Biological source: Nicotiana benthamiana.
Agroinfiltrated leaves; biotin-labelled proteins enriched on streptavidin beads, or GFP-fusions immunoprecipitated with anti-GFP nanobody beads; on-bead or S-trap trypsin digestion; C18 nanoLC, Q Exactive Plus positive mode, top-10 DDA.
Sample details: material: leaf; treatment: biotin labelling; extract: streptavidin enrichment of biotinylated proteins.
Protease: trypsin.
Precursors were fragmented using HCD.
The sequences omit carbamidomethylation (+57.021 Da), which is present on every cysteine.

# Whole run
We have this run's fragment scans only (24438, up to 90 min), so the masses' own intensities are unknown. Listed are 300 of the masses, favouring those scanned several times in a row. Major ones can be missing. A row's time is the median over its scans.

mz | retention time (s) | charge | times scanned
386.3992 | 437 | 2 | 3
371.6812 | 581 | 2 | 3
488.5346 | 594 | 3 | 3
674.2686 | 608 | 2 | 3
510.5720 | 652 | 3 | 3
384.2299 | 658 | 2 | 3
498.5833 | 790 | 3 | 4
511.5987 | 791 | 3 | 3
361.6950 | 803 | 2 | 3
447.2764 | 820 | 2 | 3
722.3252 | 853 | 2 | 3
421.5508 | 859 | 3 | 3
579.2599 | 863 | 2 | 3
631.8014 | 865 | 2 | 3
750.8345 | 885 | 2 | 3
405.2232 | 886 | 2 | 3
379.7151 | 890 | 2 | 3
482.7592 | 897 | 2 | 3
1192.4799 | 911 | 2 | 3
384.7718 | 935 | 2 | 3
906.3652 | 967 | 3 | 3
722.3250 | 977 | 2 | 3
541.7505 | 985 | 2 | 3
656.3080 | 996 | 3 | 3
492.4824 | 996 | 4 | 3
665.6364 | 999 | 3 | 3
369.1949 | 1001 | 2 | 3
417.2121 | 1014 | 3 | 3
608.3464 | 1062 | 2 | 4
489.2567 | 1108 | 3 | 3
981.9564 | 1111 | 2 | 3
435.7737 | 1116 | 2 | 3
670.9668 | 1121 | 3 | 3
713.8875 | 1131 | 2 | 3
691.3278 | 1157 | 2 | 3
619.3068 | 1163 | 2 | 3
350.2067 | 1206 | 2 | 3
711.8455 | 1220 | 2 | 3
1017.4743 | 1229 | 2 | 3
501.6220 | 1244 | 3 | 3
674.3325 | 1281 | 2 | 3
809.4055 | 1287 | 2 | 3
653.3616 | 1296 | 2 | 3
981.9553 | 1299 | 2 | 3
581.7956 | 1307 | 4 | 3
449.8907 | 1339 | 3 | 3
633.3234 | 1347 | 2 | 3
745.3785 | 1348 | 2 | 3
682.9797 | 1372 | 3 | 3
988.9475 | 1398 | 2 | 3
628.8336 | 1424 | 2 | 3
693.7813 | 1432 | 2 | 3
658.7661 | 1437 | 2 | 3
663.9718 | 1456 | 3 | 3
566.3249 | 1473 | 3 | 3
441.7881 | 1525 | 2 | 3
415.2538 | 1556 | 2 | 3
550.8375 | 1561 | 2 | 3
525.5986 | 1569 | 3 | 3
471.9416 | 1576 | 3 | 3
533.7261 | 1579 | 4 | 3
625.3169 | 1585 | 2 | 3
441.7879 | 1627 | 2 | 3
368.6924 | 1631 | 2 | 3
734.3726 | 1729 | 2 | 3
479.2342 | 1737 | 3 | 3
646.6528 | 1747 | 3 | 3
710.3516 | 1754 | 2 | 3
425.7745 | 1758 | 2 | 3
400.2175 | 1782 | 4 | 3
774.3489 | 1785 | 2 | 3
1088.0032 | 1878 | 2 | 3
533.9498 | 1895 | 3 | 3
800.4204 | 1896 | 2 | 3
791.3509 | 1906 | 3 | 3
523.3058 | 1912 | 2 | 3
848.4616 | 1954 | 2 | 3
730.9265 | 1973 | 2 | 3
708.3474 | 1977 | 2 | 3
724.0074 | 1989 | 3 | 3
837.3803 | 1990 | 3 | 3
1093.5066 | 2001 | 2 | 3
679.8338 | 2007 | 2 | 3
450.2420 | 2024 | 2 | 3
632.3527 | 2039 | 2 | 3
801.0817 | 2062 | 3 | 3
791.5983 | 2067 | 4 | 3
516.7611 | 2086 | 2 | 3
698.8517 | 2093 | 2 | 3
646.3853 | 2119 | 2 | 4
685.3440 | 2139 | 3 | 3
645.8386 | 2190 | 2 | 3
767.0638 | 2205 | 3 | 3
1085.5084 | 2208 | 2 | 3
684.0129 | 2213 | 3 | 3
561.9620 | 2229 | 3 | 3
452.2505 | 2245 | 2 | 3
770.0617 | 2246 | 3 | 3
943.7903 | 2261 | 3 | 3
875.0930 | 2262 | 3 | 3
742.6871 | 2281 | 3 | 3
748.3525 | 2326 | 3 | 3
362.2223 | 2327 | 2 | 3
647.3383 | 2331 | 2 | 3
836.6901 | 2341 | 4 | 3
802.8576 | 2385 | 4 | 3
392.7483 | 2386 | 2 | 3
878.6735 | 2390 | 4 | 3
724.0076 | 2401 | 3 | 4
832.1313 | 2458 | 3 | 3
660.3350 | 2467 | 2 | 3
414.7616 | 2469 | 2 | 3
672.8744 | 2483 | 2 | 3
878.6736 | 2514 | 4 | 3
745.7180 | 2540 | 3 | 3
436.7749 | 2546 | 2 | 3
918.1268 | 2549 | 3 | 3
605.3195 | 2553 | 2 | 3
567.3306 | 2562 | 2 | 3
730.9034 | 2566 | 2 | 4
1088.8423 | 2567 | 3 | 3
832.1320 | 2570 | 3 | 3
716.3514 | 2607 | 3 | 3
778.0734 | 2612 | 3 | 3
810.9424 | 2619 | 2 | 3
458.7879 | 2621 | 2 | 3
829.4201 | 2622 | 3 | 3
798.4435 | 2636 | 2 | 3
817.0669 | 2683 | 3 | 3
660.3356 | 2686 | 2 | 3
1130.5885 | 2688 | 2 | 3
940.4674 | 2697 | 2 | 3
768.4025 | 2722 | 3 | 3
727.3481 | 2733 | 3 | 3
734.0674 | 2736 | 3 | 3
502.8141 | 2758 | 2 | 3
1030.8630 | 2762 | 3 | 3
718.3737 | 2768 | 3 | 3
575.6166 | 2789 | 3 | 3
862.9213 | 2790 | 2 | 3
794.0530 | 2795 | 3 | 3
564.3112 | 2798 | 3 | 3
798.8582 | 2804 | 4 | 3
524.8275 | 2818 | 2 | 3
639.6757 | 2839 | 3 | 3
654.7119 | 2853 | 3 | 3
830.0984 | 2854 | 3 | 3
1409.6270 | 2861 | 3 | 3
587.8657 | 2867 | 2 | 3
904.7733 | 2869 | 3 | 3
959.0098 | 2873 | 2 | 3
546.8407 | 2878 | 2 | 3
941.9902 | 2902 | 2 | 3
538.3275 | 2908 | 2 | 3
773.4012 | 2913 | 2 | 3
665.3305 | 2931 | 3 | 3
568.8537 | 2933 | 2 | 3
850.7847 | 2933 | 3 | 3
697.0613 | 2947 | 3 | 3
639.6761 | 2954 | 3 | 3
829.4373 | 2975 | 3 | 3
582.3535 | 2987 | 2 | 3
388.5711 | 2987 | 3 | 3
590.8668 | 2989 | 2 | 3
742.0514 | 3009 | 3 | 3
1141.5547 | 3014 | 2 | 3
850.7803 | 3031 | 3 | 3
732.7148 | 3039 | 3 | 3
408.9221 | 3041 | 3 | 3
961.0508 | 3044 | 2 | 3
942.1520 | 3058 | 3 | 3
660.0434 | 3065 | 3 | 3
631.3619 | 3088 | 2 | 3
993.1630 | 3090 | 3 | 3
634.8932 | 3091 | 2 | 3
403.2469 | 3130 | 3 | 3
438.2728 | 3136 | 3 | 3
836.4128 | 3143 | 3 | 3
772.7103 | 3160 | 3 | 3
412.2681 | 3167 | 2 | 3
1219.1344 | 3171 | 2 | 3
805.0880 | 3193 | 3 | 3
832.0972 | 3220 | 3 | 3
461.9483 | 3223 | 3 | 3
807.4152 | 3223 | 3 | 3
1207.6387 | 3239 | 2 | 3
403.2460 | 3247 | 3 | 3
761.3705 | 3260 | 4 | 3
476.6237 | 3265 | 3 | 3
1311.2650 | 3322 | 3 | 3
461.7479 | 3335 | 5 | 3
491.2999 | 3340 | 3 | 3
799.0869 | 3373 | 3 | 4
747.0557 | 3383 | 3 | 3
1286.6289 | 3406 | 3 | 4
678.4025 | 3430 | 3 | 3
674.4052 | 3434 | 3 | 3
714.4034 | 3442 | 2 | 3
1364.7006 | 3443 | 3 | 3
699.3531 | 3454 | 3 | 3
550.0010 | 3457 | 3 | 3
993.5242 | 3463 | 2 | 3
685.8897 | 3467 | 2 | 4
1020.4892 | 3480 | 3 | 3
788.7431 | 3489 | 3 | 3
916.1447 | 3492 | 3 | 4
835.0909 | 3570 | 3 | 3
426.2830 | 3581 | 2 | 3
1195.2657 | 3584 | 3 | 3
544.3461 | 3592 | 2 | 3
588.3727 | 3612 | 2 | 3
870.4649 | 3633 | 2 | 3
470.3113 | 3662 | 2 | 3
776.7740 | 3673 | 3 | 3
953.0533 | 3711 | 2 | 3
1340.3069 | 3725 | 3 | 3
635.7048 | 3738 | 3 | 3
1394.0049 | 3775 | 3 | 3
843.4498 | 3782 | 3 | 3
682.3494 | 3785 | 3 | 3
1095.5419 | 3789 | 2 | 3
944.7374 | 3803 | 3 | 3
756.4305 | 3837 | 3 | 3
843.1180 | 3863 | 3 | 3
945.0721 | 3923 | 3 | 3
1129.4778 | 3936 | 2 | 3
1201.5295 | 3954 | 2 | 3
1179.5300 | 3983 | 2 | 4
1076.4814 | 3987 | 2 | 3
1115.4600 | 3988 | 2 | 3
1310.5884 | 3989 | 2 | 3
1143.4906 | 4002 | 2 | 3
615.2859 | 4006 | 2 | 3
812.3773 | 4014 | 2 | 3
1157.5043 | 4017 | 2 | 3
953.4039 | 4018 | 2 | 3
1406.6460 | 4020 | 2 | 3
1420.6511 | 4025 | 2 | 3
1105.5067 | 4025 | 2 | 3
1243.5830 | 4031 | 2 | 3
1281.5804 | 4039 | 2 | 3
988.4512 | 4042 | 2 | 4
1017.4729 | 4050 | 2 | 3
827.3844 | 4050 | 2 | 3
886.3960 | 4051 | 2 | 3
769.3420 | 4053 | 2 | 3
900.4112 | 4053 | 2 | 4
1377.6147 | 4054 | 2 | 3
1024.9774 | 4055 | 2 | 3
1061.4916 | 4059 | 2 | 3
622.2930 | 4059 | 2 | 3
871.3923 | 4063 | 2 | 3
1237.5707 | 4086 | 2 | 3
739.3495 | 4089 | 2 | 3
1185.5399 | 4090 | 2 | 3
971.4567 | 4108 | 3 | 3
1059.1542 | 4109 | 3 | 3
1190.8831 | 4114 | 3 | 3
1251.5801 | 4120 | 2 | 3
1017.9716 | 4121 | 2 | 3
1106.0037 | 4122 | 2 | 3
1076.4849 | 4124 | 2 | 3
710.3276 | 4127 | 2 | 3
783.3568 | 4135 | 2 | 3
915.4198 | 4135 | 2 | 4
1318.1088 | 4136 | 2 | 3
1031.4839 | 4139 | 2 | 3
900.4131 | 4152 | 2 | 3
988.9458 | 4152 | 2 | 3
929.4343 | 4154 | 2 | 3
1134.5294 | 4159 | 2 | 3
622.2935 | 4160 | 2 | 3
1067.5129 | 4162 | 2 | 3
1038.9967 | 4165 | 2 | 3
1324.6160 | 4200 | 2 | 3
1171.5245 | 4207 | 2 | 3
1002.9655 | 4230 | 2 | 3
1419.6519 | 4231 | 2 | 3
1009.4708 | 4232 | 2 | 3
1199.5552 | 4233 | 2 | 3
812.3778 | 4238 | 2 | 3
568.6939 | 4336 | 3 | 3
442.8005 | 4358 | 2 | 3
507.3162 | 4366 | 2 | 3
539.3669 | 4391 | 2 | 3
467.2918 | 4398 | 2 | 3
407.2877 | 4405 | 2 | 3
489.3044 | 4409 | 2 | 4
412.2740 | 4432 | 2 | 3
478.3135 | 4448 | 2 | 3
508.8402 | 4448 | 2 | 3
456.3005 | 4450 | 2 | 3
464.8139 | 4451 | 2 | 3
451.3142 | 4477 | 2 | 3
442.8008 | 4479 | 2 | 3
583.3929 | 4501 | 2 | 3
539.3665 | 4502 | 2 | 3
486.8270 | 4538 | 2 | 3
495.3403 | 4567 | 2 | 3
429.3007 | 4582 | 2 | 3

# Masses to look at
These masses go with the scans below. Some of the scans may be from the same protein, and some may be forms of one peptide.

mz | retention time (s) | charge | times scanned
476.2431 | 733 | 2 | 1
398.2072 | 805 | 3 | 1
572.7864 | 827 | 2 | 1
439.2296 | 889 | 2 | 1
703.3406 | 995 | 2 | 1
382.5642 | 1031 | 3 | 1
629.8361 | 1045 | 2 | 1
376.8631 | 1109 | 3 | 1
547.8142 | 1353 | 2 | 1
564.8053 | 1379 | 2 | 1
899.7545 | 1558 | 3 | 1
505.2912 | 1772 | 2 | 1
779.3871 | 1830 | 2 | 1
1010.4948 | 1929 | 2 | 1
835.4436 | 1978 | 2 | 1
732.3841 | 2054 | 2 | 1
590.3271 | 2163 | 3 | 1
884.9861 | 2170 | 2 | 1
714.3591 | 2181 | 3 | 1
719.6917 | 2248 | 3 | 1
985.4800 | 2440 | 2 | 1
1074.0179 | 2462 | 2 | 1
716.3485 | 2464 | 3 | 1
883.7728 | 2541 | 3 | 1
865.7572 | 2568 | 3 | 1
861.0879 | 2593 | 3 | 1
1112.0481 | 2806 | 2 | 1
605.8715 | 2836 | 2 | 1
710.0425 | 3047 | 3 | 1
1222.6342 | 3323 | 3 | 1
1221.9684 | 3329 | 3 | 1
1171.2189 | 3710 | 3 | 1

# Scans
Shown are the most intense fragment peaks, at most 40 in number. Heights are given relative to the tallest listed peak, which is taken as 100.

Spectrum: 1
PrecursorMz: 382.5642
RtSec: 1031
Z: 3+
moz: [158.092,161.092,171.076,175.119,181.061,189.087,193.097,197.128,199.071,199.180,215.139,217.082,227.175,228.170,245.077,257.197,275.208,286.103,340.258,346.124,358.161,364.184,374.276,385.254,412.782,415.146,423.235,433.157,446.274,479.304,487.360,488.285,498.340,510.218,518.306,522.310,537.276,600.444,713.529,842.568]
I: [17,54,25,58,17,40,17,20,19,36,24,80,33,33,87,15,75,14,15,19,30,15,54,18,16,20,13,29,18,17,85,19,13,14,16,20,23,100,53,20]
Top candidate: STDEILLVKK
Confidence: 0.99
Competing matches: none found
From: cyclin-dependent kinase (LOC104248916, A0A1U7YKC6, Nicotiana sylvestris)
Ion assignments:
| m/z | ion |
|---|---|
| 275.208 | y2 |
| 374.276 | y3 |
| 487.360 | y4 |
| 600.444 | y5 |
| 713.529 | y6 |
| 842.568 | y7 |
| 479.304 | y8(2+) |
| 189.087 | b2 |
| 433.157 | b4 |
| 257.197 | y2-H2O |
| 412.782 | y7-H2O(2+) |
| 171.076 | b2-H2O |
| 286.103 | b3-H2O |
| 415.146 | b4-H2O |
| 161.092 | a2 |
| 199.071 | TD-H2O internal |
| 199.180 | IL-CO internal |
| 217.082 | TD internal |
| 227.175 | IL internal |
| 228.170 | VK internal |
| 245.077 | DE internal |
| 340.258 | ILL internal |
| 346.124 | TDE internal |
| 358.161 | DEI internal |

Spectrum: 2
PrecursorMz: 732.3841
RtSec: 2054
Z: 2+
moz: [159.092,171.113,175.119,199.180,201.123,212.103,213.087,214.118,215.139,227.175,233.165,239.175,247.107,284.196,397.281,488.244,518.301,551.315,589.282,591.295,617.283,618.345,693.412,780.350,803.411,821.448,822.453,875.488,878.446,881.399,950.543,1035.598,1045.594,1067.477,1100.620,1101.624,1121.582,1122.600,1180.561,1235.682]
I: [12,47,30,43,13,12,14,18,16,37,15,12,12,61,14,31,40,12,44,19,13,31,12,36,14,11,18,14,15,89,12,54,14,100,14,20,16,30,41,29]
Top candidate: AVILWTYEPSER
Confidence: 0.90
Competing matches: none found
From: Annexin (LOC104221734, A0A1U7W925, Nicotiana sylvestris)
Ion assignments:
| m/z | ion |
|---|---|
| 175.119 | y1 |
| 488.244 | y4 |
| 617.283 | y5 |
| 780.350 | y6 |
| 881.399 | y7 |
| 1067.477 | y8 |
| 1180.561 | y9 |
| 171.113 | b2 |
| 284.196 | b3 |
| 397.281 | b4 |
| 199.180 | IL-CO internal |
| 227.175 | IL internal |
| 159.092 | imm W |

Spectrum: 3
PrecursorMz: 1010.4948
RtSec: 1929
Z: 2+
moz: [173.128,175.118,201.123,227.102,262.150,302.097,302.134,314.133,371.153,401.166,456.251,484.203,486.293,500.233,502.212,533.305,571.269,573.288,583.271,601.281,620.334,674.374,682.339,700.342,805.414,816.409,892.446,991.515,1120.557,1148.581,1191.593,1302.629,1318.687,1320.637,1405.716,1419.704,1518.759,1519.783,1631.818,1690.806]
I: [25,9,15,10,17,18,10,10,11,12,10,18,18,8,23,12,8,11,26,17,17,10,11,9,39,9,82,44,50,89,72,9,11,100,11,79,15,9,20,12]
Top candidate: SDVSPESGIPDYVTSPEIK
Confidence: 0.90
Competing matches: none found
From: Nuclear pore complex protein NUP35 (LOC104246996, A0A1U7YDM3, Nicotiana sylvestris)
Ion assignments:
| m/z | ion |
|---|---|
| 486.293 | y4 |
| 674.374 | y6 |
| 1148.581 | y10 |
| 1318.687 | y12 |
| 1405.716 | y13 |
| 1631.818 | y15 |
| 816.409 | y15(2+) |
| 302.134 | b3 |
| 371.153 | b4-H2O |

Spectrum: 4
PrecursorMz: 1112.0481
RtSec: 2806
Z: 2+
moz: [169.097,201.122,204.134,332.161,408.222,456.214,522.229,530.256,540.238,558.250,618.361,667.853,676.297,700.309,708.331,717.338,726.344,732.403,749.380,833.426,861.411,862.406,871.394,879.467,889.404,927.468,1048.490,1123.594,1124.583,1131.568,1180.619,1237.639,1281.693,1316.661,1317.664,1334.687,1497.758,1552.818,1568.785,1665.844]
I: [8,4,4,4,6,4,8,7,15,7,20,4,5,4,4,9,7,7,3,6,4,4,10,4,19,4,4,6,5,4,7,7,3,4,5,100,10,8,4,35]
Top candidate: GLGGSGEPAYPGGPFFNPLGFGK
Confidence: 0.99
Competing matches: none found
From: Chlorophyll a-b binding protein, chloroplastic (LOC104232431, A0A1U7WVM3, Nicotiana sylvestris)
Ion assignments:
| m/z | ion |
|---|---|
| 204.134 | y2 |
| 408.222 | y4 |
| 618.361 | y6 |
| 732.403 | y7 |
| 879.467 | y8 |
| 1123.594 | y10 |
| 1180.619 | y11 |
| 1237.639 | y12 |
| 1334.687 | y13 |
| 667.853 | y13(2+) |
| 1497.758 | y14 |
| 749.380 | y14(2+) |
| 1568.785 | y15 |
| 1665.844 | y16 |
| 833.426 | y16(2+) |
| 558.250 | b7 |
| 726.344 | b9 |
| 889.404 | b10 |
| 1317.664 | y13-NH3 |
| 540.238 | b7-H2O |
| 708.331 | b9-H2O |
| 871.394 | b10-H2O |
| 530.256 | a7 |
| 861.411 | a10 |
| 169.097 | PA internal |
| 332.161 | PAY internal |

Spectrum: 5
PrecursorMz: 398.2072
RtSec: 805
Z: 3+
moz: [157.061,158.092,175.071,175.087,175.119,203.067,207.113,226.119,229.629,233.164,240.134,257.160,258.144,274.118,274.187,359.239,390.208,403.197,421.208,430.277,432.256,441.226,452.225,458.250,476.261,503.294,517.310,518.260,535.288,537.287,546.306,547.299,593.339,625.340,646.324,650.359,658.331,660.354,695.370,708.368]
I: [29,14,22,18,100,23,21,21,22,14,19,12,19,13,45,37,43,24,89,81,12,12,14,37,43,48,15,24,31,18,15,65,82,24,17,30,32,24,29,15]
Top candidate: not identified

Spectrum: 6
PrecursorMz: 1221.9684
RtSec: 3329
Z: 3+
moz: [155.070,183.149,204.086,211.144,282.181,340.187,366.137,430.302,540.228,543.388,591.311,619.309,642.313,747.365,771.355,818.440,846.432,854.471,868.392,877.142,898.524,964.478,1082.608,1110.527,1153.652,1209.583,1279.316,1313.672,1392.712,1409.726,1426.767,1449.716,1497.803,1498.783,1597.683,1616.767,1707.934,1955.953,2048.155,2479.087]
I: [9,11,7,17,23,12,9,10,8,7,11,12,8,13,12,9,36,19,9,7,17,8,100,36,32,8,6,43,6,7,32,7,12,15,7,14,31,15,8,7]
Top candidate: FSDGIVQVPSLTQDEPLEPLALCAPSPEELGILK at M+1
Confidence: 0.90
Competing matches: none found
From: Uncharacterized protein LOC104218945 (LOC104218945, A0A1U7VZQ7, Nicotiana sylvestris)
Ion assignments:
| m/z | ion |
|---|---|
| 430.302 | y4 |
| 543.388 | y5 |
| 898.524 | y8 |
| 1082.608 | y10 |
| 1153.652 | y11 |
| 1313.672 | y12 |
| 1426.767 | y13 |
| 1497.803 | y14 |
| 1707.934 | y16 |
| 854.471 | y16(2+) |
| 619.309 | b6 |
| 747.365 | b7 |
| 846.432 | b8 |
| 1616.767 | b15 |
| 1955.953 | b18 |
| 1409.726 | y13-NH3 |
| 591.311 | a6 |
| 818.440 | a8 |
| 183.149 | PL-CO internal |
| 211.144 | PL internal |
| 282.181 | PLA internal |
| 340.187 | EPL internal |
| 540.228 | PSPEE internal |
| 642.313 | PSLTQD internal |

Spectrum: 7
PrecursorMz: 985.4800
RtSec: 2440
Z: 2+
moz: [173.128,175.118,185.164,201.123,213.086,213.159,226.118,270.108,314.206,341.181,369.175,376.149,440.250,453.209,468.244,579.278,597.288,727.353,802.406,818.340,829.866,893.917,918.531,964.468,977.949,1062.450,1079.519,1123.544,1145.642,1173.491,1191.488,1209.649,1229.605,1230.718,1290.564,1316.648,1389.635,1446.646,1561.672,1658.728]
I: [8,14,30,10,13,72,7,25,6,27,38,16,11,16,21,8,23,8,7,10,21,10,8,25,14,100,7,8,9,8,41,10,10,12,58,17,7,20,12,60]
Top candidate: VLVPDGVVEPFSYDYDR
Confidence: 0.99
Competing matches: none found
From: L-ascorbate oxidase (LOC104214620, A0A1U7V308, Nicotiana sylvestris)
Ion assignments:
| m/z | ion |
|---|---|
| 175.118 | y1 |
| 453.209 | y3 |
| 818.340 | y6 |
| 1062.450 | y8 |
| 1191.488 | y9 |
| 1290.564 | y10 |
| 1389.635 | y11 |
| 1446.646 | y12 |
| 1561.672 | y13 |
| 1658.728 | y14 |
| 829.866 | y14(2+) |
| 213.159 | b2 |
| 1173.491 | y9-H2O |
| 185.164 | a2 |
| 213.086 | PD internal |
| 270.108 | PDG internal |
| 369.175 | VPDG internal |
| 468.244 | PDGVV internal |
| 597.288 | PDGVVE internal |

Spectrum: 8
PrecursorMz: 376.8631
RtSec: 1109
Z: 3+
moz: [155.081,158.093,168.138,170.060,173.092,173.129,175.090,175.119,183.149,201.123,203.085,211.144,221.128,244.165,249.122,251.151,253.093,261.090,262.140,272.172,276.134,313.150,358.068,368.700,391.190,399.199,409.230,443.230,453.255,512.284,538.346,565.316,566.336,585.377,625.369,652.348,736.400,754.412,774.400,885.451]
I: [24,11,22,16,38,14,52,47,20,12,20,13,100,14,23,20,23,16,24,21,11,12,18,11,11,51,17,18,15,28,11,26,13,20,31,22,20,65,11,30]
Top candidate: ATAMELLHDK
Confidence: 0.99
Competing matches: none found
From: cyclin-dependent kinase (LOC104248916, A0A1U7YKC6, Nicotiana sylvestris)
Ion assignments:
| m/z | ion |
|---|---|
| 262.140 | y2 |
| 399.199 | y3 |
| 512.284 | y4 |
| 625.369 | y5 |
| 754.412 | y6 |
| 885.451 | y7 |
| 443.230 | y7(2+) |
| 173.092 | b2 |
| 736.400 | y6-H2O |
| 368.700 | y6-H2O(2+) |
| 155.081 | b2-H2O |

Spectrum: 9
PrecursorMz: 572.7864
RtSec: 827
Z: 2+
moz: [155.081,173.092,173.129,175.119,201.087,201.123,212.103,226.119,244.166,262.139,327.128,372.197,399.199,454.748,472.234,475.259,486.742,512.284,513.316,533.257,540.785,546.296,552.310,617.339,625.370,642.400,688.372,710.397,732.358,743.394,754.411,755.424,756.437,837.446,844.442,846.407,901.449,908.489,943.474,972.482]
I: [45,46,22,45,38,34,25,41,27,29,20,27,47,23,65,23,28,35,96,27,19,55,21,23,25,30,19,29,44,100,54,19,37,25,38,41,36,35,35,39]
Compared with scan 8, the neutral mass is about 15.99 Da heavier. Shared peaks include that scan's b2, y2, y3, y4, y5 and y6. Moved by the same mass: scan 8's y7 to 901.449.
Top candidate: ATAM(ox)ELLHDK
Confidence: 0.99
Competing matches: none found
From: cyclin-dependent kinase (LOC104248916, A0A1U7YKC6, Nicotiana sylvestris)
Ion assignments:
| m/z | ion |
|---|---|
| 262.139 | y2 |
| 399.199 | y3 |
| 512.284 | y4 |
| 625.370 | y5 |
| 754.411 | y6 |
| 901.449 | y7 |
| 972.482 | y8 |
| 486.742 | y8(2+) |
| 173.092 | b2 |
| 837.446 | y7-CH4SO |
| 908.489 | y8-CH4SO |
| 454.748 | y8-CH4SO(2+) |
| 155.081 | b2-H2O |
| 226.119 | b3-H2O |
| 540.785 | prec-CH4SO(2+) |

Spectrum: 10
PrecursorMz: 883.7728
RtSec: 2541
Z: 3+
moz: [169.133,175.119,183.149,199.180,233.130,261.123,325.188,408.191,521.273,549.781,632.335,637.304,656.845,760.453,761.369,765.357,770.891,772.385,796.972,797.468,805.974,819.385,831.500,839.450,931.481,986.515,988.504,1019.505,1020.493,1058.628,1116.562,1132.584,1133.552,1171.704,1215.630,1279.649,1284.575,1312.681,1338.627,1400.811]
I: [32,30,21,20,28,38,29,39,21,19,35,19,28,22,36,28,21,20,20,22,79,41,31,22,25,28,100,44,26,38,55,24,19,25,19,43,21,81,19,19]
Top candidate: SAGISSGVSGWSNFPVQGGLESLQER
Confidence: 0.90
Competing matches: none found
From: Uncharacterized protein LOC104218945 (LOC104218945, A0A1U7VZQ7, Nicotiana sylvestris)
Ion assignments:
| m/z | ion |
|---|---|
| 175.119 | y1 |
| 632.335 | y5 |
| 931.481 | y8 |
| 988.504 | y9 |
| 1116.562 | y10 |
| 1215.630 | y11 |
| 1312.681 | y12 |
| 656.845 | y12(2+) |
| 549.781 | y10-H2O(2+) |
| 325.188 | PVQ internal |

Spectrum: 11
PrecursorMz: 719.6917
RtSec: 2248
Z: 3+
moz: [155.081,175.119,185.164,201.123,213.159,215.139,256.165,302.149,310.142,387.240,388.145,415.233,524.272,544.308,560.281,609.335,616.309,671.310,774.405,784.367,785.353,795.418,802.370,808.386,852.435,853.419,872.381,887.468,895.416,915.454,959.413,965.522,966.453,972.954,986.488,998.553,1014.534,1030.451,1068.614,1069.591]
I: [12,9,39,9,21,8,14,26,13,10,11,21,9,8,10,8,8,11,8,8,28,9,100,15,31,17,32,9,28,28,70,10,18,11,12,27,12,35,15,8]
Top candidate: VLPGFLGGSADLASSNM(ox)TLM(diox)K
Confidence: 0.40
Competing matches: none found
From: transketolase (LOC104230044, A0A1U7WM95, Nicotiana sylvestris), if the peptide is right
Ion assignments:
| m/z | ion |
|---|---|
| 310.142 | y2 |
| 524.272 | y4 |
| 671.310 | y5 |
| 785.353 | y6 |
| 872.381 | y7 |
| 959.413 | y8 |
| 1030.451 | y9 |
| 972.954 | y19(2+) |
| 213.159 | b2 |
| 1014.534 | b11 |
| 808.386 | y7-CH4SO |
| 895.416 | y8-CH4SO |
| 966.453 | y9-CH4SO |
| 185.164 | a2 |
| 302.149 | PGF internal |
| 415.233 | LPGF internal |

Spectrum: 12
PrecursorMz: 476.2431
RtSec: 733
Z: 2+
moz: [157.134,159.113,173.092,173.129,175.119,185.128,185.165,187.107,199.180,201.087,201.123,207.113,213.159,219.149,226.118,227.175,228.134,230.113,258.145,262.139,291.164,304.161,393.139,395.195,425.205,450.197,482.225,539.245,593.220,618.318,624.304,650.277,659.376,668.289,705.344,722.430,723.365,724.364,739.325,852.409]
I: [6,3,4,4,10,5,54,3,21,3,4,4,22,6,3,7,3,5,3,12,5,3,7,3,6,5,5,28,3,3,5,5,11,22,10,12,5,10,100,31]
Top candidate: VLAEGGYDK
Confidence: 0.99
Competing matches: none found
From: GLABRA2 expression modulator-like (LOC104220358, A0A1U7VNM9, Nicotiana sylvestris)
Ion assignments:
| m/z | ion |
|---|---|
| 262.139 | y2 |
| 425.205 | y3 |
| 482.225 | y4 |
| 539.245 | y5 |
| 668.289 | y6 |
| 739.325 | y7 |
| 852.409 | y8 |
| 213.159 | b2 |
| 650.277 | y6-H2O |
| 185.165 | a2 |
| 157.134 | LA-CO internal |
| 173.092 | AE-CO internal |
| 185.128 | LA internal |
| 201.087 | AE internal |
| 393.139 | GGYD internal |

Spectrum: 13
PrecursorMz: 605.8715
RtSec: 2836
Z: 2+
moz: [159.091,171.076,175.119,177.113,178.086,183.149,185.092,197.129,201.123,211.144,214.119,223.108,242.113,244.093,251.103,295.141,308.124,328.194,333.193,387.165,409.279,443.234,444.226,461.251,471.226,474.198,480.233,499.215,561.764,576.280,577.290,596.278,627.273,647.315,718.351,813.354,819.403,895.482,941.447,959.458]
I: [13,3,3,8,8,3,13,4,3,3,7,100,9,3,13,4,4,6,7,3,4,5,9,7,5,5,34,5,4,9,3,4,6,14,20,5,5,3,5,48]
Top candidate: none found

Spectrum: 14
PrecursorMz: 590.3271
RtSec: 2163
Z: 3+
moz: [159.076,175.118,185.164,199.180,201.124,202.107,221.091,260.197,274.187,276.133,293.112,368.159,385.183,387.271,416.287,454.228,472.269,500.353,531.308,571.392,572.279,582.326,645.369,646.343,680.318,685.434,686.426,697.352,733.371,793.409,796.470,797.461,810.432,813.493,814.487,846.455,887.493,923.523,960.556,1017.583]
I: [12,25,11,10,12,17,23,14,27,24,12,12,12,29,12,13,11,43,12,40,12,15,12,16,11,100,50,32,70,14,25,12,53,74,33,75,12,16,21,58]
Top candidate: DLKPENLLISDN(deam)GVLK
Confidence: 0.99
Competing matches: none found
From: cyclin-dependent kinase (LOC104248916, A0A1U7YKC6, Nicotiana sylvestris)
Ion assignments:
| m/z | ion |
|---|---|
| 260.197 | y2 |
| 416.287 | y4 |
| 531.308 | y5 |
| 646.343 | y6 |
| 733.371 | y7 |
| 846.455 | y8 |
| 697.352 | b6 |
| 810.432 | b7 |
| 923.523 | b8 |
| 680.318 | b6-NH3 |
| 793.409 | b7-NH3 |
| 201.124 | a2 |
| 454.228 | PENL internal |

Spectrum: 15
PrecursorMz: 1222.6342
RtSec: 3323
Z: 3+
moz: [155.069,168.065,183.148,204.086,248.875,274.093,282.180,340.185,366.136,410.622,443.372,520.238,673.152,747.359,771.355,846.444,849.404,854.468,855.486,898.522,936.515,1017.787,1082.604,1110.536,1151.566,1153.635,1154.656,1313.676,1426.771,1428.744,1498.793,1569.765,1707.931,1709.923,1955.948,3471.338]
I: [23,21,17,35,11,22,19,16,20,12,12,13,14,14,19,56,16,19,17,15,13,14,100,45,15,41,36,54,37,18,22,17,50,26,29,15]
Top candidate: FSDGIVQVPSLTQDEPLEPLALCAPSPEELGILK at M+3
Confidence: 0.85
Competing matches: none found
From: Uncharacterized protein LOC104218945 (LOC104218945, A0A1U7VZQ7, Nicotiana sylvestris)
Ion assignments:
| m/z | ion |
|---|---|
| 898.522 | y8 |
| 1082.604 | y10 |
| 1153.635 | y11 |
| 1313.676 | y12 |
| 1426.771 | y13 |
| 1707.931 | y16 |
| 854.468 | y16(2+) |
| 520.238 | b5 |
| 747.359 | b7 |
| 846.444 | b8 |
| 1955.948 | b18 |
| 282.180 | PLA internal |
| 340.185 | EPL internal |

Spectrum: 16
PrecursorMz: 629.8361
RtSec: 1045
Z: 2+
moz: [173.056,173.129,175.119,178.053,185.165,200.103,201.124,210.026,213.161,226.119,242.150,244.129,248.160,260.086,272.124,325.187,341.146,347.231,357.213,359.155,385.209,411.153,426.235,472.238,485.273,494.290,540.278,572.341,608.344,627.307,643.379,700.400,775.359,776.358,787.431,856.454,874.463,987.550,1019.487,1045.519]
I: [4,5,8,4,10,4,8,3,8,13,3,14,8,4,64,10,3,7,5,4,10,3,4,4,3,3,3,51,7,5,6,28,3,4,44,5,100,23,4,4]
Top candidate: GDVLSSGAPQVTK
Confidence: 0.99
Competing matches: none found
From: Uncharacterized protein LOC104218945 (LOC104218945, A0A1U7VZQ7, Nicotiana sylvestris)
Ion assignments:
| m/z | ion |
|---|---|
| 248.160 | y2 |
| 347.231 | y3 |
| 572.341 | y5 |
| 643.379 | y6 |
| 700.400 | y7 |
| 787.431 | y8 |
| 874.463 | y9 |
| 987.550 | y10 |
| 173.056 | b2 |
| 272.124 | b3 |
| 385.209 | b4 |
| 472.238 | b5 |
| 856.454 | y9-H2O |
| 485.273 | y10-H2O(2+) |
| 244.129 | a3 |
| 357.213 | a4 |
| 173.129 | LS-CO internal |
| 185.165 | VL-CO internal |
| 201.124 | LS internal |
| 213.161 | VL internal |
| 226.119 | PQ internal |
| 325.187 | PQV internal |
| 426.235 | PQVT internal |

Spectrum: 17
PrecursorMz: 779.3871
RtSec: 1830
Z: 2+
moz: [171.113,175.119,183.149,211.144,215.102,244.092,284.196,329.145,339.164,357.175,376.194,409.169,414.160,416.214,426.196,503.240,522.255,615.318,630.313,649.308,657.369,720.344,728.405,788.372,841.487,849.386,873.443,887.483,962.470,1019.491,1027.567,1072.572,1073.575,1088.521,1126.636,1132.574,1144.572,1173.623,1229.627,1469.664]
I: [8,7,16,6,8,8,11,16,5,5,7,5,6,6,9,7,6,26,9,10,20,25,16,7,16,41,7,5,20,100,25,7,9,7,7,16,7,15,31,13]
Top candidate: VDNPIGLEACLSNR
Confidence: 0.99
Competing matches: none found
From: cyclin-dependent kinase (LOC104248916, A0A1U7YKC6, Nicotiana sylvestris)
Ion assignments:
| m/z | ion |
|---|---|
| 175.119 | y1 |
| 376.194 | y3 |
| 649.308 | y5 |
| 720.344 | y6 |
| 849.386 | y7 |
| 962.470 | y8 |
| 1019.491 | y9 |
| 1132.574 | y10 |
| 1229.627 | y11 |
| 615.318 | y11(2+) |
| 215.102 | b2 |
| 329.145 | b3 |
| 426.196 | b4 |
| 409.169 | b4-NH3 |
| 522.255 | b5-NH3 |
| 171.113 | IG internal |
| 183.149 | PI-CO internal |
| 211.144 | PI internal |
| 284.196 | IGL internal |

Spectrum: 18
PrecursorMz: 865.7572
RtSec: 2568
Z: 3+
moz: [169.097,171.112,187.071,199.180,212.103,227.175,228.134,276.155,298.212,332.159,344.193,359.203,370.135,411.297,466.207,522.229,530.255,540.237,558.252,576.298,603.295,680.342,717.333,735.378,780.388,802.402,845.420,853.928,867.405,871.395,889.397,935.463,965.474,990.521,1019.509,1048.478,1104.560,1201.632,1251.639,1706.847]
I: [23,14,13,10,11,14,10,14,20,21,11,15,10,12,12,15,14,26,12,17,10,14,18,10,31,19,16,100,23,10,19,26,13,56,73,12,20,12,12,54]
Compared with scan 4, this peptide measures about 372.17 Da heavier. The peaks in common include scan 4's b7 and b10. Moved by the same mass: that scan's y2 to 576.298 (y5 here), y4 to 780.388 (y7 here), y6 to 990.521 (y9 here), y7 to 1104.560 (y10 here), y8 to 1251.639 (y11 here).
Top candidate: GLGGSGEPAYPGGPFFNPLGFGKDEK
Confidence: 0.90
Competing matches: none found
From: Chlorophyll a-b binding protein, chloroplastic (LOC104232431, A0A1U7WVM3, Nicotiana sylvestris)
Ion assignments:
| m/z | ion |
|---|---|
| 276.155 | y2 |
| 576.298 | y5 |
| 780.388 | y7 |
| 990.521 | y9 |
| 1104.560 | y10 |
| 1251.639 | y11 |
| 1706.847 | y16 |
| 853.928 | y16(2+) |
| 935.463 | y17(2+) |
| 1019.509 | y19(2+) |
| 171.112 | b2 |
| 228.134 | b3 |
| 558.252 | b7 |
| 889.397 | b10 |
| 845.420 | y16-NH3(2+) |
| 540.237 | b7-H2O |
| 871.395 | b10-H2O |
| 530.255 | a7 |
| 169.097 | PA internal |
| 187.071 | GE internal |
| 212.103 | NP internal |
| 332.159 | PAY internal |
| 603.295 | PFFNP internal |

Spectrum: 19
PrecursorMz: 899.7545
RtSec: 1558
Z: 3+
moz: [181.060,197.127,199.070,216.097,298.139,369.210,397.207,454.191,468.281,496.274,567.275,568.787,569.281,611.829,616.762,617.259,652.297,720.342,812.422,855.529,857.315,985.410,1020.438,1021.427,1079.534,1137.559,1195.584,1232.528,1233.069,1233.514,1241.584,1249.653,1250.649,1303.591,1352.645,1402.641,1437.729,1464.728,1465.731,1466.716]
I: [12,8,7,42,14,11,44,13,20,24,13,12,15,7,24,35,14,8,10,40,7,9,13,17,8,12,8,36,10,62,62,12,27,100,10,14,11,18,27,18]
Top candidate: SQPEVRPTLGNDGLPDGDEVEDKTE
Confidence: 0.60
Competing matches: none found
From: Transmembrane protein 87A-like (LOC107824596, A0A1S4D0P0, Nicotiana tabacum), if the peptide is right
Ion assignments:
| m/z | ion |
|---|---|
| 720.342 | y6 |
| 1021.427 | y9 |
| 1233.514 | y11 |
| 617.259 | y11(2+) |
| 1241.584 | y23(2+) |
| 216.097 | b2 |
| 1464.728 | b14 |
| 1233.069 | y23-NH3(2+) |
| 199.070 | b2-NH3 |
| 369.210 | PTLG internal |
| 1465.731 | b14 M+1 |

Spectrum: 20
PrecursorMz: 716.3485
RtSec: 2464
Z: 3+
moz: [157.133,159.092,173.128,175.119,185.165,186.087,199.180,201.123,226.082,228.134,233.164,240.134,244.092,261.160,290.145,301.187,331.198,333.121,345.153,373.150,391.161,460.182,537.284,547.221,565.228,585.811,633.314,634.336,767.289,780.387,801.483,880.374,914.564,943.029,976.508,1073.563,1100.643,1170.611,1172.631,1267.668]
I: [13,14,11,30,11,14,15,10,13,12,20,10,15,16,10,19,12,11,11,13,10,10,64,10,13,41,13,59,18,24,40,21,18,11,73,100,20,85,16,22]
Top candidate: ENFSSSDLPPPPVFTLEDR
Confidence: 0.99
Competing matches: none found
From: Nuclear pore complex protein NUP35 (LOC104246996, A0A1U7YDM3, Nicotiana sylvestris)
Ion assignments:
| m/z | ion |
|---|---|
| 175.119 | y1 |
| 290.145 | y2 |
| 633.314 | y5 |
| 780.387 | y6 |
| 976.508 | y8 |
| 1073.563 | y9 |
| 537.284 | y9(2+) |
| 1170.611 | y10 |
| 585.811 | y10(2+) |
| 1267.668 | y11 |
| 634.336 | y11(2+) |
| 244.092 | b2 |
| 391.161 | b3 |
| 565.228 | b5 |
| 767.289 | b7 |
| 880.374 | b8 |
| 226.082 | b2-H2O |
| 373.150 | b3-H2O |
| 460.182 | b4-H2O |

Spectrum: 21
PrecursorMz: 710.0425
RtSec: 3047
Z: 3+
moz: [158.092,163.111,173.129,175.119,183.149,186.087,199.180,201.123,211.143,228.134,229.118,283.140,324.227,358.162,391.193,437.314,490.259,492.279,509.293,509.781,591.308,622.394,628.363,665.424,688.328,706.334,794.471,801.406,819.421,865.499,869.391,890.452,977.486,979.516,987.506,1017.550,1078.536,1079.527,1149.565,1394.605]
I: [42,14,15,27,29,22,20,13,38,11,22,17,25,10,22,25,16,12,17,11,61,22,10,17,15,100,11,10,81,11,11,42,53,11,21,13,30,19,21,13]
Top candidate: NAPILILDEATSALDTVSER
Confidence: 0.99
Competing matches: none found
From: ABC transporter B family member 28 isoform X1 (LOC104235344, A0A1U7X5K4, Nicotiana sylvestris)
Ion assignments:
| m/z | ion |
|---|---|
| 175.119 | y1 |
| 391.193 | y3 |
| 490.259 | y4 |
| 591.308 | y5 |
| 706.334 | y6 |
| 819.421 | y7 |
| 890.452 | y8 |
| 977.486 | y9 |
| 1078.536 | y10 |
| 1149.565 | y11 |
| 186.087 | b2 |
| 283.140 | b3 |
| 622.394 | b6 |
| 688.328 | y6-H2O |
| 801.406 | y7-H2O |
| 492.279 | b5-NH3 |
| 158.092 | a2 |
| 173.129 | TV-CO internal |
| 183.149 | PI-CO internal |
| 201.123 | TV internal |
| 211.143 | PI internal |
| 229.118 | LD internal |
| 324.227 | PIL internal |
| 358.162 | LDE internal |
| 437.314 | PILI internal |
| 665.424 | PILILD internal |

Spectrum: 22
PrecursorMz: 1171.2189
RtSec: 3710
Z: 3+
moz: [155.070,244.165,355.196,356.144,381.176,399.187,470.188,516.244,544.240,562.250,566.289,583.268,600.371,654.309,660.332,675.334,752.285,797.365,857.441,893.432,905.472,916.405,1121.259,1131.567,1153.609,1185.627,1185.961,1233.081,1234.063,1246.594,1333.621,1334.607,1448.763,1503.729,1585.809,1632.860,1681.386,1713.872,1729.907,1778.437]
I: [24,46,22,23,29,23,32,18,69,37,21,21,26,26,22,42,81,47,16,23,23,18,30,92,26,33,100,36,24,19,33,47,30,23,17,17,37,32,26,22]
Top candidate: (pyro)-QSLSYLDGSLPGDYGFDPLGLSDPEGTGGFIEPK
Confidence: 0.90
Competing matches: none found
From: Chlorophyll a-b binding protein, chloroplastic (LOC104232431, A0A1U7WVM3, Nicotiana sylvestris)
Ion assignments:
| m/z | ion |
|---|---|
| 244.165 | y2 |
| 905.472 | y9 |
| 1131.567 | y11 |
| 566.289 | y11(2+) |
| 1246.594 | y12 |
| 1333.621 | y13 |
| 1503.729 | y15 |
| 1713.872 | y17 |
| 857.441 | y17(2+) |
| 1233.081 | y24(2+) |
| 399.187 | b4 |
| 562.250 | b5 |
| 675.334 | b6 |
| 355.196 | y3-H2O |
| 381.176 | b4-H2O |
| 544.240 | b5-H2O |
| 916.405 | b9-H2O |

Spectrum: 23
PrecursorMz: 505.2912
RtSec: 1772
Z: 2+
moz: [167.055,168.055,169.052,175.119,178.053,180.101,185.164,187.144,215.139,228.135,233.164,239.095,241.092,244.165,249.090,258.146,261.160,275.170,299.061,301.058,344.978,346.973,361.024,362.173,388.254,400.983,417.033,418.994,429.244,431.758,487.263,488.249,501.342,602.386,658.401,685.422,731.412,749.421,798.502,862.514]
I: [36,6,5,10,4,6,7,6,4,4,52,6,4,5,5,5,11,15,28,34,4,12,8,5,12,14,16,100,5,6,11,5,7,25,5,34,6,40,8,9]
Top candidate: FLM(ox)TLLGAK
Confidence: 0.99
Competing matches: none found
From: Annexin (LOC104221734, A0A1U7W925, Nicotiana sylvestris)
Ion assignments:
| m/z | ion |
|---|---|
| 275.170 | y3 |
| 388.254 | y4 |
| 501.342 | y5 |
| 602.386 | y6 |
| 749.421 | y7 |
| 862.514 | y8 |
| 431.758 | y8(2+) |
| 261.160 | b2 |
| 258.146 | y3-NH3 |
| 685.422 | y7-CH4SO |
| 731.412 | y7-H2O |
| 798.502 | y8-CH4SO |
| 233.164 | a2 |
| 362.173 | LM(ox)T internal |

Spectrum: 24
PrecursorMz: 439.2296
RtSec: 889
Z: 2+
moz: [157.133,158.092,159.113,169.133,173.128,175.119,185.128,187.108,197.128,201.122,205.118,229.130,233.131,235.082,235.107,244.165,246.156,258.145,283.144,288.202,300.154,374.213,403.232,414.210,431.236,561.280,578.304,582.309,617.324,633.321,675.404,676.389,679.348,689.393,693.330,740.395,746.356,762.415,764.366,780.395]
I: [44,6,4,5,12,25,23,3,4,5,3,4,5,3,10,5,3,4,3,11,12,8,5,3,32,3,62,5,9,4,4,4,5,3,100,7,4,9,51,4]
Top candidate: LADFGQAR
Confidence: 0.99
Competing matches: none found
From: cyclin-dependent kinase (LOC104248916, A0A1U7YKC6, Nicotiana sylvestris)
Ion assignments:
| m/z | ion |
|---|---|
| 175.119 | y1 |
| 246.156 | y2 |
| 374.213 | y3 |
| 431.236 | y4 |
| 578.304 | y5 |
| 693.330 | y6 |
| 764.366 | y7 |
| 185.128 | b2 |
| 300.154 | b3 |
| 158.092 | y1-NH3 |
| 229.130 | y2-NH3 |
| 414.210 | y4-NH3 |
| 561.280 | y5-NH3 |
| 746.356 | y7-H2O |
| 157.133 | a2 |

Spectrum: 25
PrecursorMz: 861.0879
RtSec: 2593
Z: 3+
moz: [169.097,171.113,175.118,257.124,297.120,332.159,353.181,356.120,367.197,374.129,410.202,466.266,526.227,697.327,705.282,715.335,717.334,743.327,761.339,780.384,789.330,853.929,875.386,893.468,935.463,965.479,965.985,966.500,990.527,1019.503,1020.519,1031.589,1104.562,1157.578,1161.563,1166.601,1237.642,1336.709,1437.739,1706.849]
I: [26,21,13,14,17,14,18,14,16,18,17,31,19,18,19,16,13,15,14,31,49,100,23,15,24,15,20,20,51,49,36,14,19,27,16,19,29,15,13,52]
Top candidate: GLGGSGDPAYPGGPFFNPLGFGKDEK
Confidence: 0.90
Competing matches: none found
From: a variant or close relative of Chlorophyll a-b binding protein, chloroplastic (LOC104232431, A0A1U7WVM3, Nicotiana sylvestris)
Ion assignments:
| m/z | ion |
|---|---|
| 780.384 | y7 |
| 893.468 | y8 |
| 990.527 | y9 |
| 1104.562 | y10 |
| 1706.849 | y16 |
| 853.929 | y16(2+) |
| 935.463 | y17(2+) |
| 1019.503 | y19(2+) |
| 171.113 | b2 |
| 875.386 | b10 |
| 353.181 | y6-H2O(2+) |
| 526.227 | b7-H2O |
| 169.097 | PA internal |
| 332.159 | PAY internal |

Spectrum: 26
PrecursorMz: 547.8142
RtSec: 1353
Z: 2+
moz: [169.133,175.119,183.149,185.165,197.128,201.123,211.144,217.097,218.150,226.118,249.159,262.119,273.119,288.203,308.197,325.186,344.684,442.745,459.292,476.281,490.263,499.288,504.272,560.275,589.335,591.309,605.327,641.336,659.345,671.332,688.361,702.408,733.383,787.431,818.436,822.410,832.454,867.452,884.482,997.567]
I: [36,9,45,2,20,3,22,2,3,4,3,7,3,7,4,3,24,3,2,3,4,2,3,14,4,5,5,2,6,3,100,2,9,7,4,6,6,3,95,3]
Top candidate: PLPVPSSELR
Confidence: 0.99
Competing matches: none found
From: cyclin-dependent kinase (LOC104248916, A0A1U7YKC6, Nicotiana sylvestris)
Ion assignments:
| m/z | ion |
|---|---|
| 175.119 | y1 |
| 288.203 | y2 |
| 504.272 | y4 |
| 591.309 | y5 |
| 688.361 | y6 |
| 344.684 | y6(2+) |
| 787.431 | y7 |
| 884.482 | y8 |
| 442.745 | y8(2+) |
| 997.567 | y9 |
| 499.288 | y9(2+) |
| 211.144 | b2 |
| 308.197 | b3 |
| 671.332 | y6-NH3 |
| 867.452 | y8-NH3 |
| 183.149 | a2 |
| 169.133 | PV-CO internal |
| 197.128 | PV internal |

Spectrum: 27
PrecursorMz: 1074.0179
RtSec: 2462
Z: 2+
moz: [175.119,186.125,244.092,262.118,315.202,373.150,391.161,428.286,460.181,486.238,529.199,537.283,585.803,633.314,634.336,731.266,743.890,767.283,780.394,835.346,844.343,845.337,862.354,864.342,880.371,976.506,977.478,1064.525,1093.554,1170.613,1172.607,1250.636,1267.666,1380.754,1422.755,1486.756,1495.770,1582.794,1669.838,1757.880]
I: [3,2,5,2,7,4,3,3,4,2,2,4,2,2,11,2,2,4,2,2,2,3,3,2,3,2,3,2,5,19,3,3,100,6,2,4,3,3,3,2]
The same neutral mass as scan 20, at another charge and at about the same time. The peaks in common include scan 20's y1, y5, y6, y8, y9(2+), y10, y11 and y11(2+).
Top candidate: ENFSSSDLPPPPVFTLEDR
Confidence: 0.99
Competing matches: none found
From: Nuclear pore complex protein NUP35 (LOC104246996, A0A1U7YDM3, Nicotiana sylvestris)
Ion assignments:
| m/z | ion |
|---|---|
| 175.119 | y1 |
| 633.314 | y5 |
| 780.394 | y6 |
| 976.506 | y8 |
| 537.283 | y9(2+) |
| 1170.613 | y10 |
| 1267.666 | y11 |
| 634.336 | y11(2+) |
| 1380.754 | y12 |
| 1495.770 | y13 |
| 1582.794 | y14 |
| 1669.838 | y15 |
| 244.092 | b2 |
| 391.161 | b3 |
| 767.283 | b7 |
| 880.371 | b8 |
| 1250.636 | y11-NH3 |
| 373.150 | b3-H2O |
| 460.181 | b4-H2O |
| 862.354 | b8-H2O |
| 262.118 | NF internal |

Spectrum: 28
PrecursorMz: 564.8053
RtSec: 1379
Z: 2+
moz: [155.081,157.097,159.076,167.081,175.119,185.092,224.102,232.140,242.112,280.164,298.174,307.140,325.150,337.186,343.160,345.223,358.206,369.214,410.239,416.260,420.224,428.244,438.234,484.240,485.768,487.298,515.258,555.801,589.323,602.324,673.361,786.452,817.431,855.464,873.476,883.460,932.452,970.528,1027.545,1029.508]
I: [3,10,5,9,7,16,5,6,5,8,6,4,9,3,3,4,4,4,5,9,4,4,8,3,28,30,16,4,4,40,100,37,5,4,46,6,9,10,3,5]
Top candidate: TGPSLADAALGR
Confidence: 0.99
Competing matches: none found
From: GLABRA2 expression modulator-like (LOC104220358, A0A1U7VNM9, Nicotiana sylvestris)
Ion assignments:
| m/z | ion |
|---|---|
| 175.119 | y1 |
| 232.140 | y2 |
| 345.223 | y3 |
| 416.260 | y4 |
| 487.298 | y5 |
| 602.324 | y6 |
| 673.361 | y7 |
| 337.186 | y7(2+) |
| 786.452 | y8 |
| 873.476 | y9 |
| 970.528 | y10 |
| 485.768 | y10(2+) |
| 1027.545 | y11 |
| 159.076 | b2 |
| 343.160 | b4 |
| 855.464 | y9-H2O |
| 325.150 | b4-H2O |
| 438.234 | b5-H2O |
| 555.801 | prec-H2O(2+) |
| 155.081 | GP internal |
| 157.097 | PS-CO internal |
| 167.081 | PS-H2O internal |
| 185.092 | PS internal |
| 224.102 | GPS-H2O internal |
| 242.112 | GPS internal |
| 280.164 | PSL-H2O internal |
| 298.174 | PSL internal |
| 369.214 | PSLA internal |
| 484.240 | PSLAD internal |

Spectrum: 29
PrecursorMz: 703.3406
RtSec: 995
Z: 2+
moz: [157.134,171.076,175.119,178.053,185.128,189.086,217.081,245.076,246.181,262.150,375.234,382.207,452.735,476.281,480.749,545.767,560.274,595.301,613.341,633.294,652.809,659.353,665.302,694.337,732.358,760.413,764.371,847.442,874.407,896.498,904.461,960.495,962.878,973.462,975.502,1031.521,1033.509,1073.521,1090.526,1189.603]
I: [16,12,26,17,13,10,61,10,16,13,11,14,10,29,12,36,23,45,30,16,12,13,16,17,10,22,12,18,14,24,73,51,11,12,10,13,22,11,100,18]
Top candidate: TDVGEGSFHTISR
Confidence: 0.75
Competing matches: none found
Ion assignments:
| m/z | ion |
|---|---|
| 175.119 | y1 |
| 262.150 | y2 |
| 375.234 | y3 |
| 476.281 | y4 |
| 613.341 | y5 |
| 760.413 | y6 |
| 847.442 | y7 |
| 904.461 | y8 |
| 452.735 | y8(2+) |
| 1033.509 | y9 |
| 1090.526 | y10 |
| 545.767 | y10(2+) |
| 1189.603 | y11 |
| 595.301 | y11(2+) |
| 652.809 | y12(2+) |
| 217.081 | b2 |
| 189.086 | a2 |
| 694.337 | prec-H2O(2+) |

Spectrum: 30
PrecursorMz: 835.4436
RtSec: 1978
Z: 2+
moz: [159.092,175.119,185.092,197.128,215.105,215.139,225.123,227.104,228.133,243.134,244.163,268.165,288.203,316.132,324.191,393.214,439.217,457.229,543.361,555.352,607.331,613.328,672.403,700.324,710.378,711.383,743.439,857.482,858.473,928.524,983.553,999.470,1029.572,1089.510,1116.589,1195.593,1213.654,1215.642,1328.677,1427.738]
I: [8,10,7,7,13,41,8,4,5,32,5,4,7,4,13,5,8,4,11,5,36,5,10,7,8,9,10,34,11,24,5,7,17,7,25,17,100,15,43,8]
Top candidate: ELVDPSTANAEAAILR
Confidence: 0.99
Competing matches: none found
From: Annexin (LOC104221734, A0A1U7W925, Nicotiana sylvestris)
Ion assignments:
| m/z | ion |
|---|---|
| 175.119 | y1 |
| 288.203 | y2 |
| 543.361 | y5 |
| 672.403 | y6 |
| 743.439 | y7 |
| 857.482 | y8 |
| 928.524 | y9 |
| 1029.572 | y10 |
| 1116.589 | y11 |
| 1213.654 | y12 |
| 607.331 | y12(2+) |
| 1328.677 | y13 |
| 1427.738 | y14 |
| 243.134 | b2 |
| 457.229 | b4 |
| 225.123 | b2-H2O |
| 324.191 | b3-H2O |
| 439.217 | b4-H2O |
| 215.139 | a2 |
| 185.092 | PS internal |

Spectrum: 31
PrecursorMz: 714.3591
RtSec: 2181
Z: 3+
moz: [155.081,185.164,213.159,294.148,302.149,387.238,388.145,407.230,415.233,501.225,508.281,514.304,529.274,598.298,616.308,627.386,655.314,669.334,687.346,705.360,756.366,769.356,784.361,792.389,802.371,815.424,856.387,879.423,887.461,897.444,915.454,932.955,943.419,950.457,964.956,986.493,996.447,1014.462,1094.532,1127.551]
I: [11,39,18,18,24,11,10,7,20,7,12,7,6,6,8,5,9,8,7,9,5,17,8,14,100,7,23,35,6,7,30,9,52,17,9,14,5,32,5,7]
Top candidate: VLPGFLGGSADLASSNM(ox)TLM(ox)K
Confidence: 0.99
Competing matches: none found
From: transketolase (LOC104230044, A0A1U7WM95, Nicotiana sylvestris)
Ion assignments:
| m/z | ion |
|---|---|
| 294.148 | y2 |
| 407.230 | y3 |
| 508.281 | y4 |
| 655.314 | y5 |
| 769.356 | y6 |
| 856.387 | y7 |
| 943.419 | y8 |
| 1014.462 | y9 |
| 1127.551 | y10 |
| 964.956 | y19(2+) |
| 213.159 | b2 |
| 514.304 | b5 |
| 627.386 | b6 |
| 705.360 | y6-CH4SO |
| 792.389 | y7-CH4SO |
| 879.423 | y8-CH4SO |
| 950.457 | y9-CH4SO |
| 996.447 | y9-H2O |
| 932.955 | y19-CH4SO(2+) |
| 185.164 | a2 |
| 155.081 | PG internal |
| 302.149 | PGF internal |
| 415.233 | LPGF internal |
| 529.274 | PGFLGG internal |

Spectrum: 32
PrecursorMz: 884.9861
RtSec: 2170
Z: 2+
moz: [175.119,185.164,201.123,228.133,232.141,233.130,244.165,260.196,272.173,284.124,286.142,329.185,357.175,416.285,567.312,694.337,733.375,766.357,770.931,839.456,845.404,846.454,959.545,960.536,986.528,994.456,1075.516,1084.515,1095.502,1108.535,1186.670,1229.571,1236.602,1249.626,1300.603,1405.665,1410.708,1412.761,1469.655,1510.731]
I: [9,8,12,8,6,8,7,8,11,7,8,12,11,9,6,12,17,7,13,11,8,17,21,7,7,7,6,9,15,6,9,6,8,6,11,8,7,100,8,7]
The same neutral mass as scan 14, at another charge and at about the same time. Recurring here: scan 14's y2, y4, y7 and y8.
Top candidate: DLKPENLLISDN(deam)GVLK
Confidence: 0.95
Competing matches: none found
From: cyclin-dependent kinase (LOC104248916, A0A1U7YKC6, Nicotiana sylvestris)
Ion assignments:
| m/z | ion |
|---|---|
| 260.196 | y2 |
| 416.285 | y4 |
| 733.375 | y7 |
| 846.454 | y8 |
| 959.545 | y9 |
| 1186.670 | y11 |
| 1412.761 | y13 |
| 770.931 | y14(2+) |
| 1410.708 | b13 |
| 201.123 | a2 |
| 228.133 | NL internal |
| 357.175 | ENL internal |
| 567.312 | PENLL internal |

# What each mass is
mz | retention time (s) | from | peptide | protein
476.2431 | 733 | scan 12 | VLAEGGYDK | GLABRA2 expression modulator-like (A0A1U7VNM9)
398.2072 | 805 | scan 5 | unlabelled | -
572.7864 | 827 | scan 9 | ATAM(ox)ELLHDK | cyclin-dependent kinase (A0A1U7YKC6)
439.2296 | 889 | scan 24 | LADFGQAR | cyclin-dependent kinase (A0A1U7YKC6)
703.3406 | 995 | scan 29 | TDVGEGSFHTISR (uncertain) | -
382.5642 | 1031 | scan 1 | STDEILLVKK | cyclin-dependent kinase (A0A1U7YKC6)
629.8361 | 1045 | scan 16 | GDVLSSGAPQVTK | Uncharacterized protein LOC104218945 (A0A1U7VZQ7)
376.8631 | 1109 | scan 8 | ATAMELLHDK | cyclin-dependent kinase (A0A1U7YKC6)
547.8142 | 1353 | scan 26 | PLPVPSSELR | cyclin-dependent kinase (A0A1U7YKC6)
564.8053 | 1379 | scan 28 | TGPSLADAALGR | GLABRA2 expression modulator-like (A0A1U7VNM9)
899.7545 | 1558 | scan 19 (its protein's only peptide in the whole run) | SQPEVRPTLGNDGLPDGDEVEDKTE (uncertain) | Transmembrane protein 87A-like (A0A1S4D0P0), if the peptide is right (rests on one peptide)
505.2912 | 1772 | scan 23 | FLM(ox)TLLGAK | Annexin (A0A1U7W925)
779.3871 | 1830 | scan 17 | VDNPIGLEACLSNR | cyclin-dependent kinase (A0A1U7YKC6)
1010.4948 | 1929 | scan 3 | SDVSPESGIPDYVTSPEIK | Nuclear pore complex protein NUP35 (A0A1U7YDM3)
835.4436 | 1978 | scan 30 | ELVDPSTANAEAAILR | Annexin (A0A1U7W925)
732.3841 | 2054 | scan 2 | AVILWTYEPSER | Annexin (A0A1U7W925)
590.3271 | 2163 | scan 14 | DLKPENLLISDN(deam)GVLK | cyclin-dependent kinase (A0A1U7YKC6)
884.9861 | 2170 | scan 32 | DLKPENLLISDN(deam)GVLK | cyclin-dependent kinase (A0A1U7YKC6)
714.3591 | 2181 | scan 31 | VLPGFLGGSADLASSNM(ox)TLM(ox)K | transketolase (A0A1U7WM95)
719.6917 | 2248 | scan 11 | VLPGFLGGSADLASSNM(ox)TLM(diox)K (only a guess) | transketolase (A0A1U7WM95), if the peptide is right
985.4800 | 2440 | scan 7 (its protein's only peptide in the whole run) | VLVPDGVVEPFSYDYDR | L-ascorbate oxidase (A0A1U7V308) (rests on one peptide)
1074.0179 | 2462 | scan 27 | ENFSSSDLPPPPVFTLEDR | Nuclear pore complex protein NUP35 (A0A1U7YDM3)
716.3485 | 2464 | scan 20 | ENFSSSDLPPPPVFTLEDR | Nuclear pore complex protein NUP35 (A0A1U7YDM3)
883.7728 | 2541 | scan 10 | SAGISSGVSGWSNFPVQGGLESLQER | Uncharacterized protein LOC104218945 (A0A1U7VZQ7)
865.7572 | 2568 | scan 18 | GLGGSGEPAYPGGPFFNPLGFGKDEK | Chlorophyll a-b binding protein, chloroplastic (A0A1U7WVM3)
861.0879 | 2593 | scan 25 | GLGGSGDPAYPGGPFFNPLGFGKDEK | a variant or close relative of Chlorophyll a-b binding protein, chloroplastic (A0A1U7WVM3)
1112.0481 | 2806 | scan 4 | GLGGSGEPAYPGGPFFNPLGFGK | Chlorophyll a-b binding protein, chloroplastic (A0A1U7WVM3)
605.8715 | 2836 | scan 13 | unlabelled | -
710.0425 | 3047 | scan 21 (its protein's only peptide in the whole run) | NAPILILDEATSALDTVSER | ABC transporter B family member 28 isoform X1 (A0A1U7X5K4) (rests on one peptide)
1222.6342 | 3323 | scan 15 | FSDGIVQVPSLTQDEPLEPLALCAPSPEELGILK at M+3 | Uncharacterized protein LOC104218945 (A0A1U7VZQ7)
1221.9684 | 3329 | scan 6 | FSDGIVQVPSLTQDEPLEPLALCAPSPEELGILK at M+1 | Uncharacterized protein LOC104218945 (A0A1U7VZQ7)
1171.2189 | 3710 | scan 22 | (pyro)-QSLSYLDGSLPGDYGFDPLGLSDPEGTGGFIEPK | Chlorophyll a-b binding protein, chloroplastic (A0A1U7WVM3)

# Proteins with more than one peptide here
- Scans 1, 8, 9, 14, 17, 24, 26 and 32: 6 peptides of cyclin-dependent kinase (LOC104248916, A0A1U7YKC6, Nicotiana sylvestris). These scans cover residues 141-164, 368-391, 401-410 and 416-425 of its 473 residues.
- Scans 2, 23 and 30: 3 peptides of Annexin (LOC104221734, A0A1U7W925, Nicotiana sylvestris). These scans cover residues 90-101, 178-193 and 323-331 of its 332 residues.
- Scans 3, 20 and 27: 2 peptides of Nuclear pore complex protein NUP35 (LOC104246996, A0A1U7YDM3, Nicotiana sylvestris). These scans cover residues 48-85 of its 335 residues.
- Scans 4, 18, 22 and 25: 4 peptides of Chlorophyll a-b binding protein, chloroplastic (LOC104232431, A0A1U7WVM3, Nicotiana sylvestris) or of its close relatives.
- Scans 6, 10, 15 and 16: 3 peptides of Uncharacterized protein LOC104218945 (LOC104218945, A0A1U7VZQ7, Nicotiana sylvestris). These scans cover residues 309-342, 347-359 and 755-780 of its 1758 residues.
- Scans 12 and 28: 2 peptides of GLABRA2 expression modulator-like (LOC104220358, A0A1U7VNM9, Nicotiana sylvestris). These scans cover residues 144-155 and 162-170 of its 292 residues.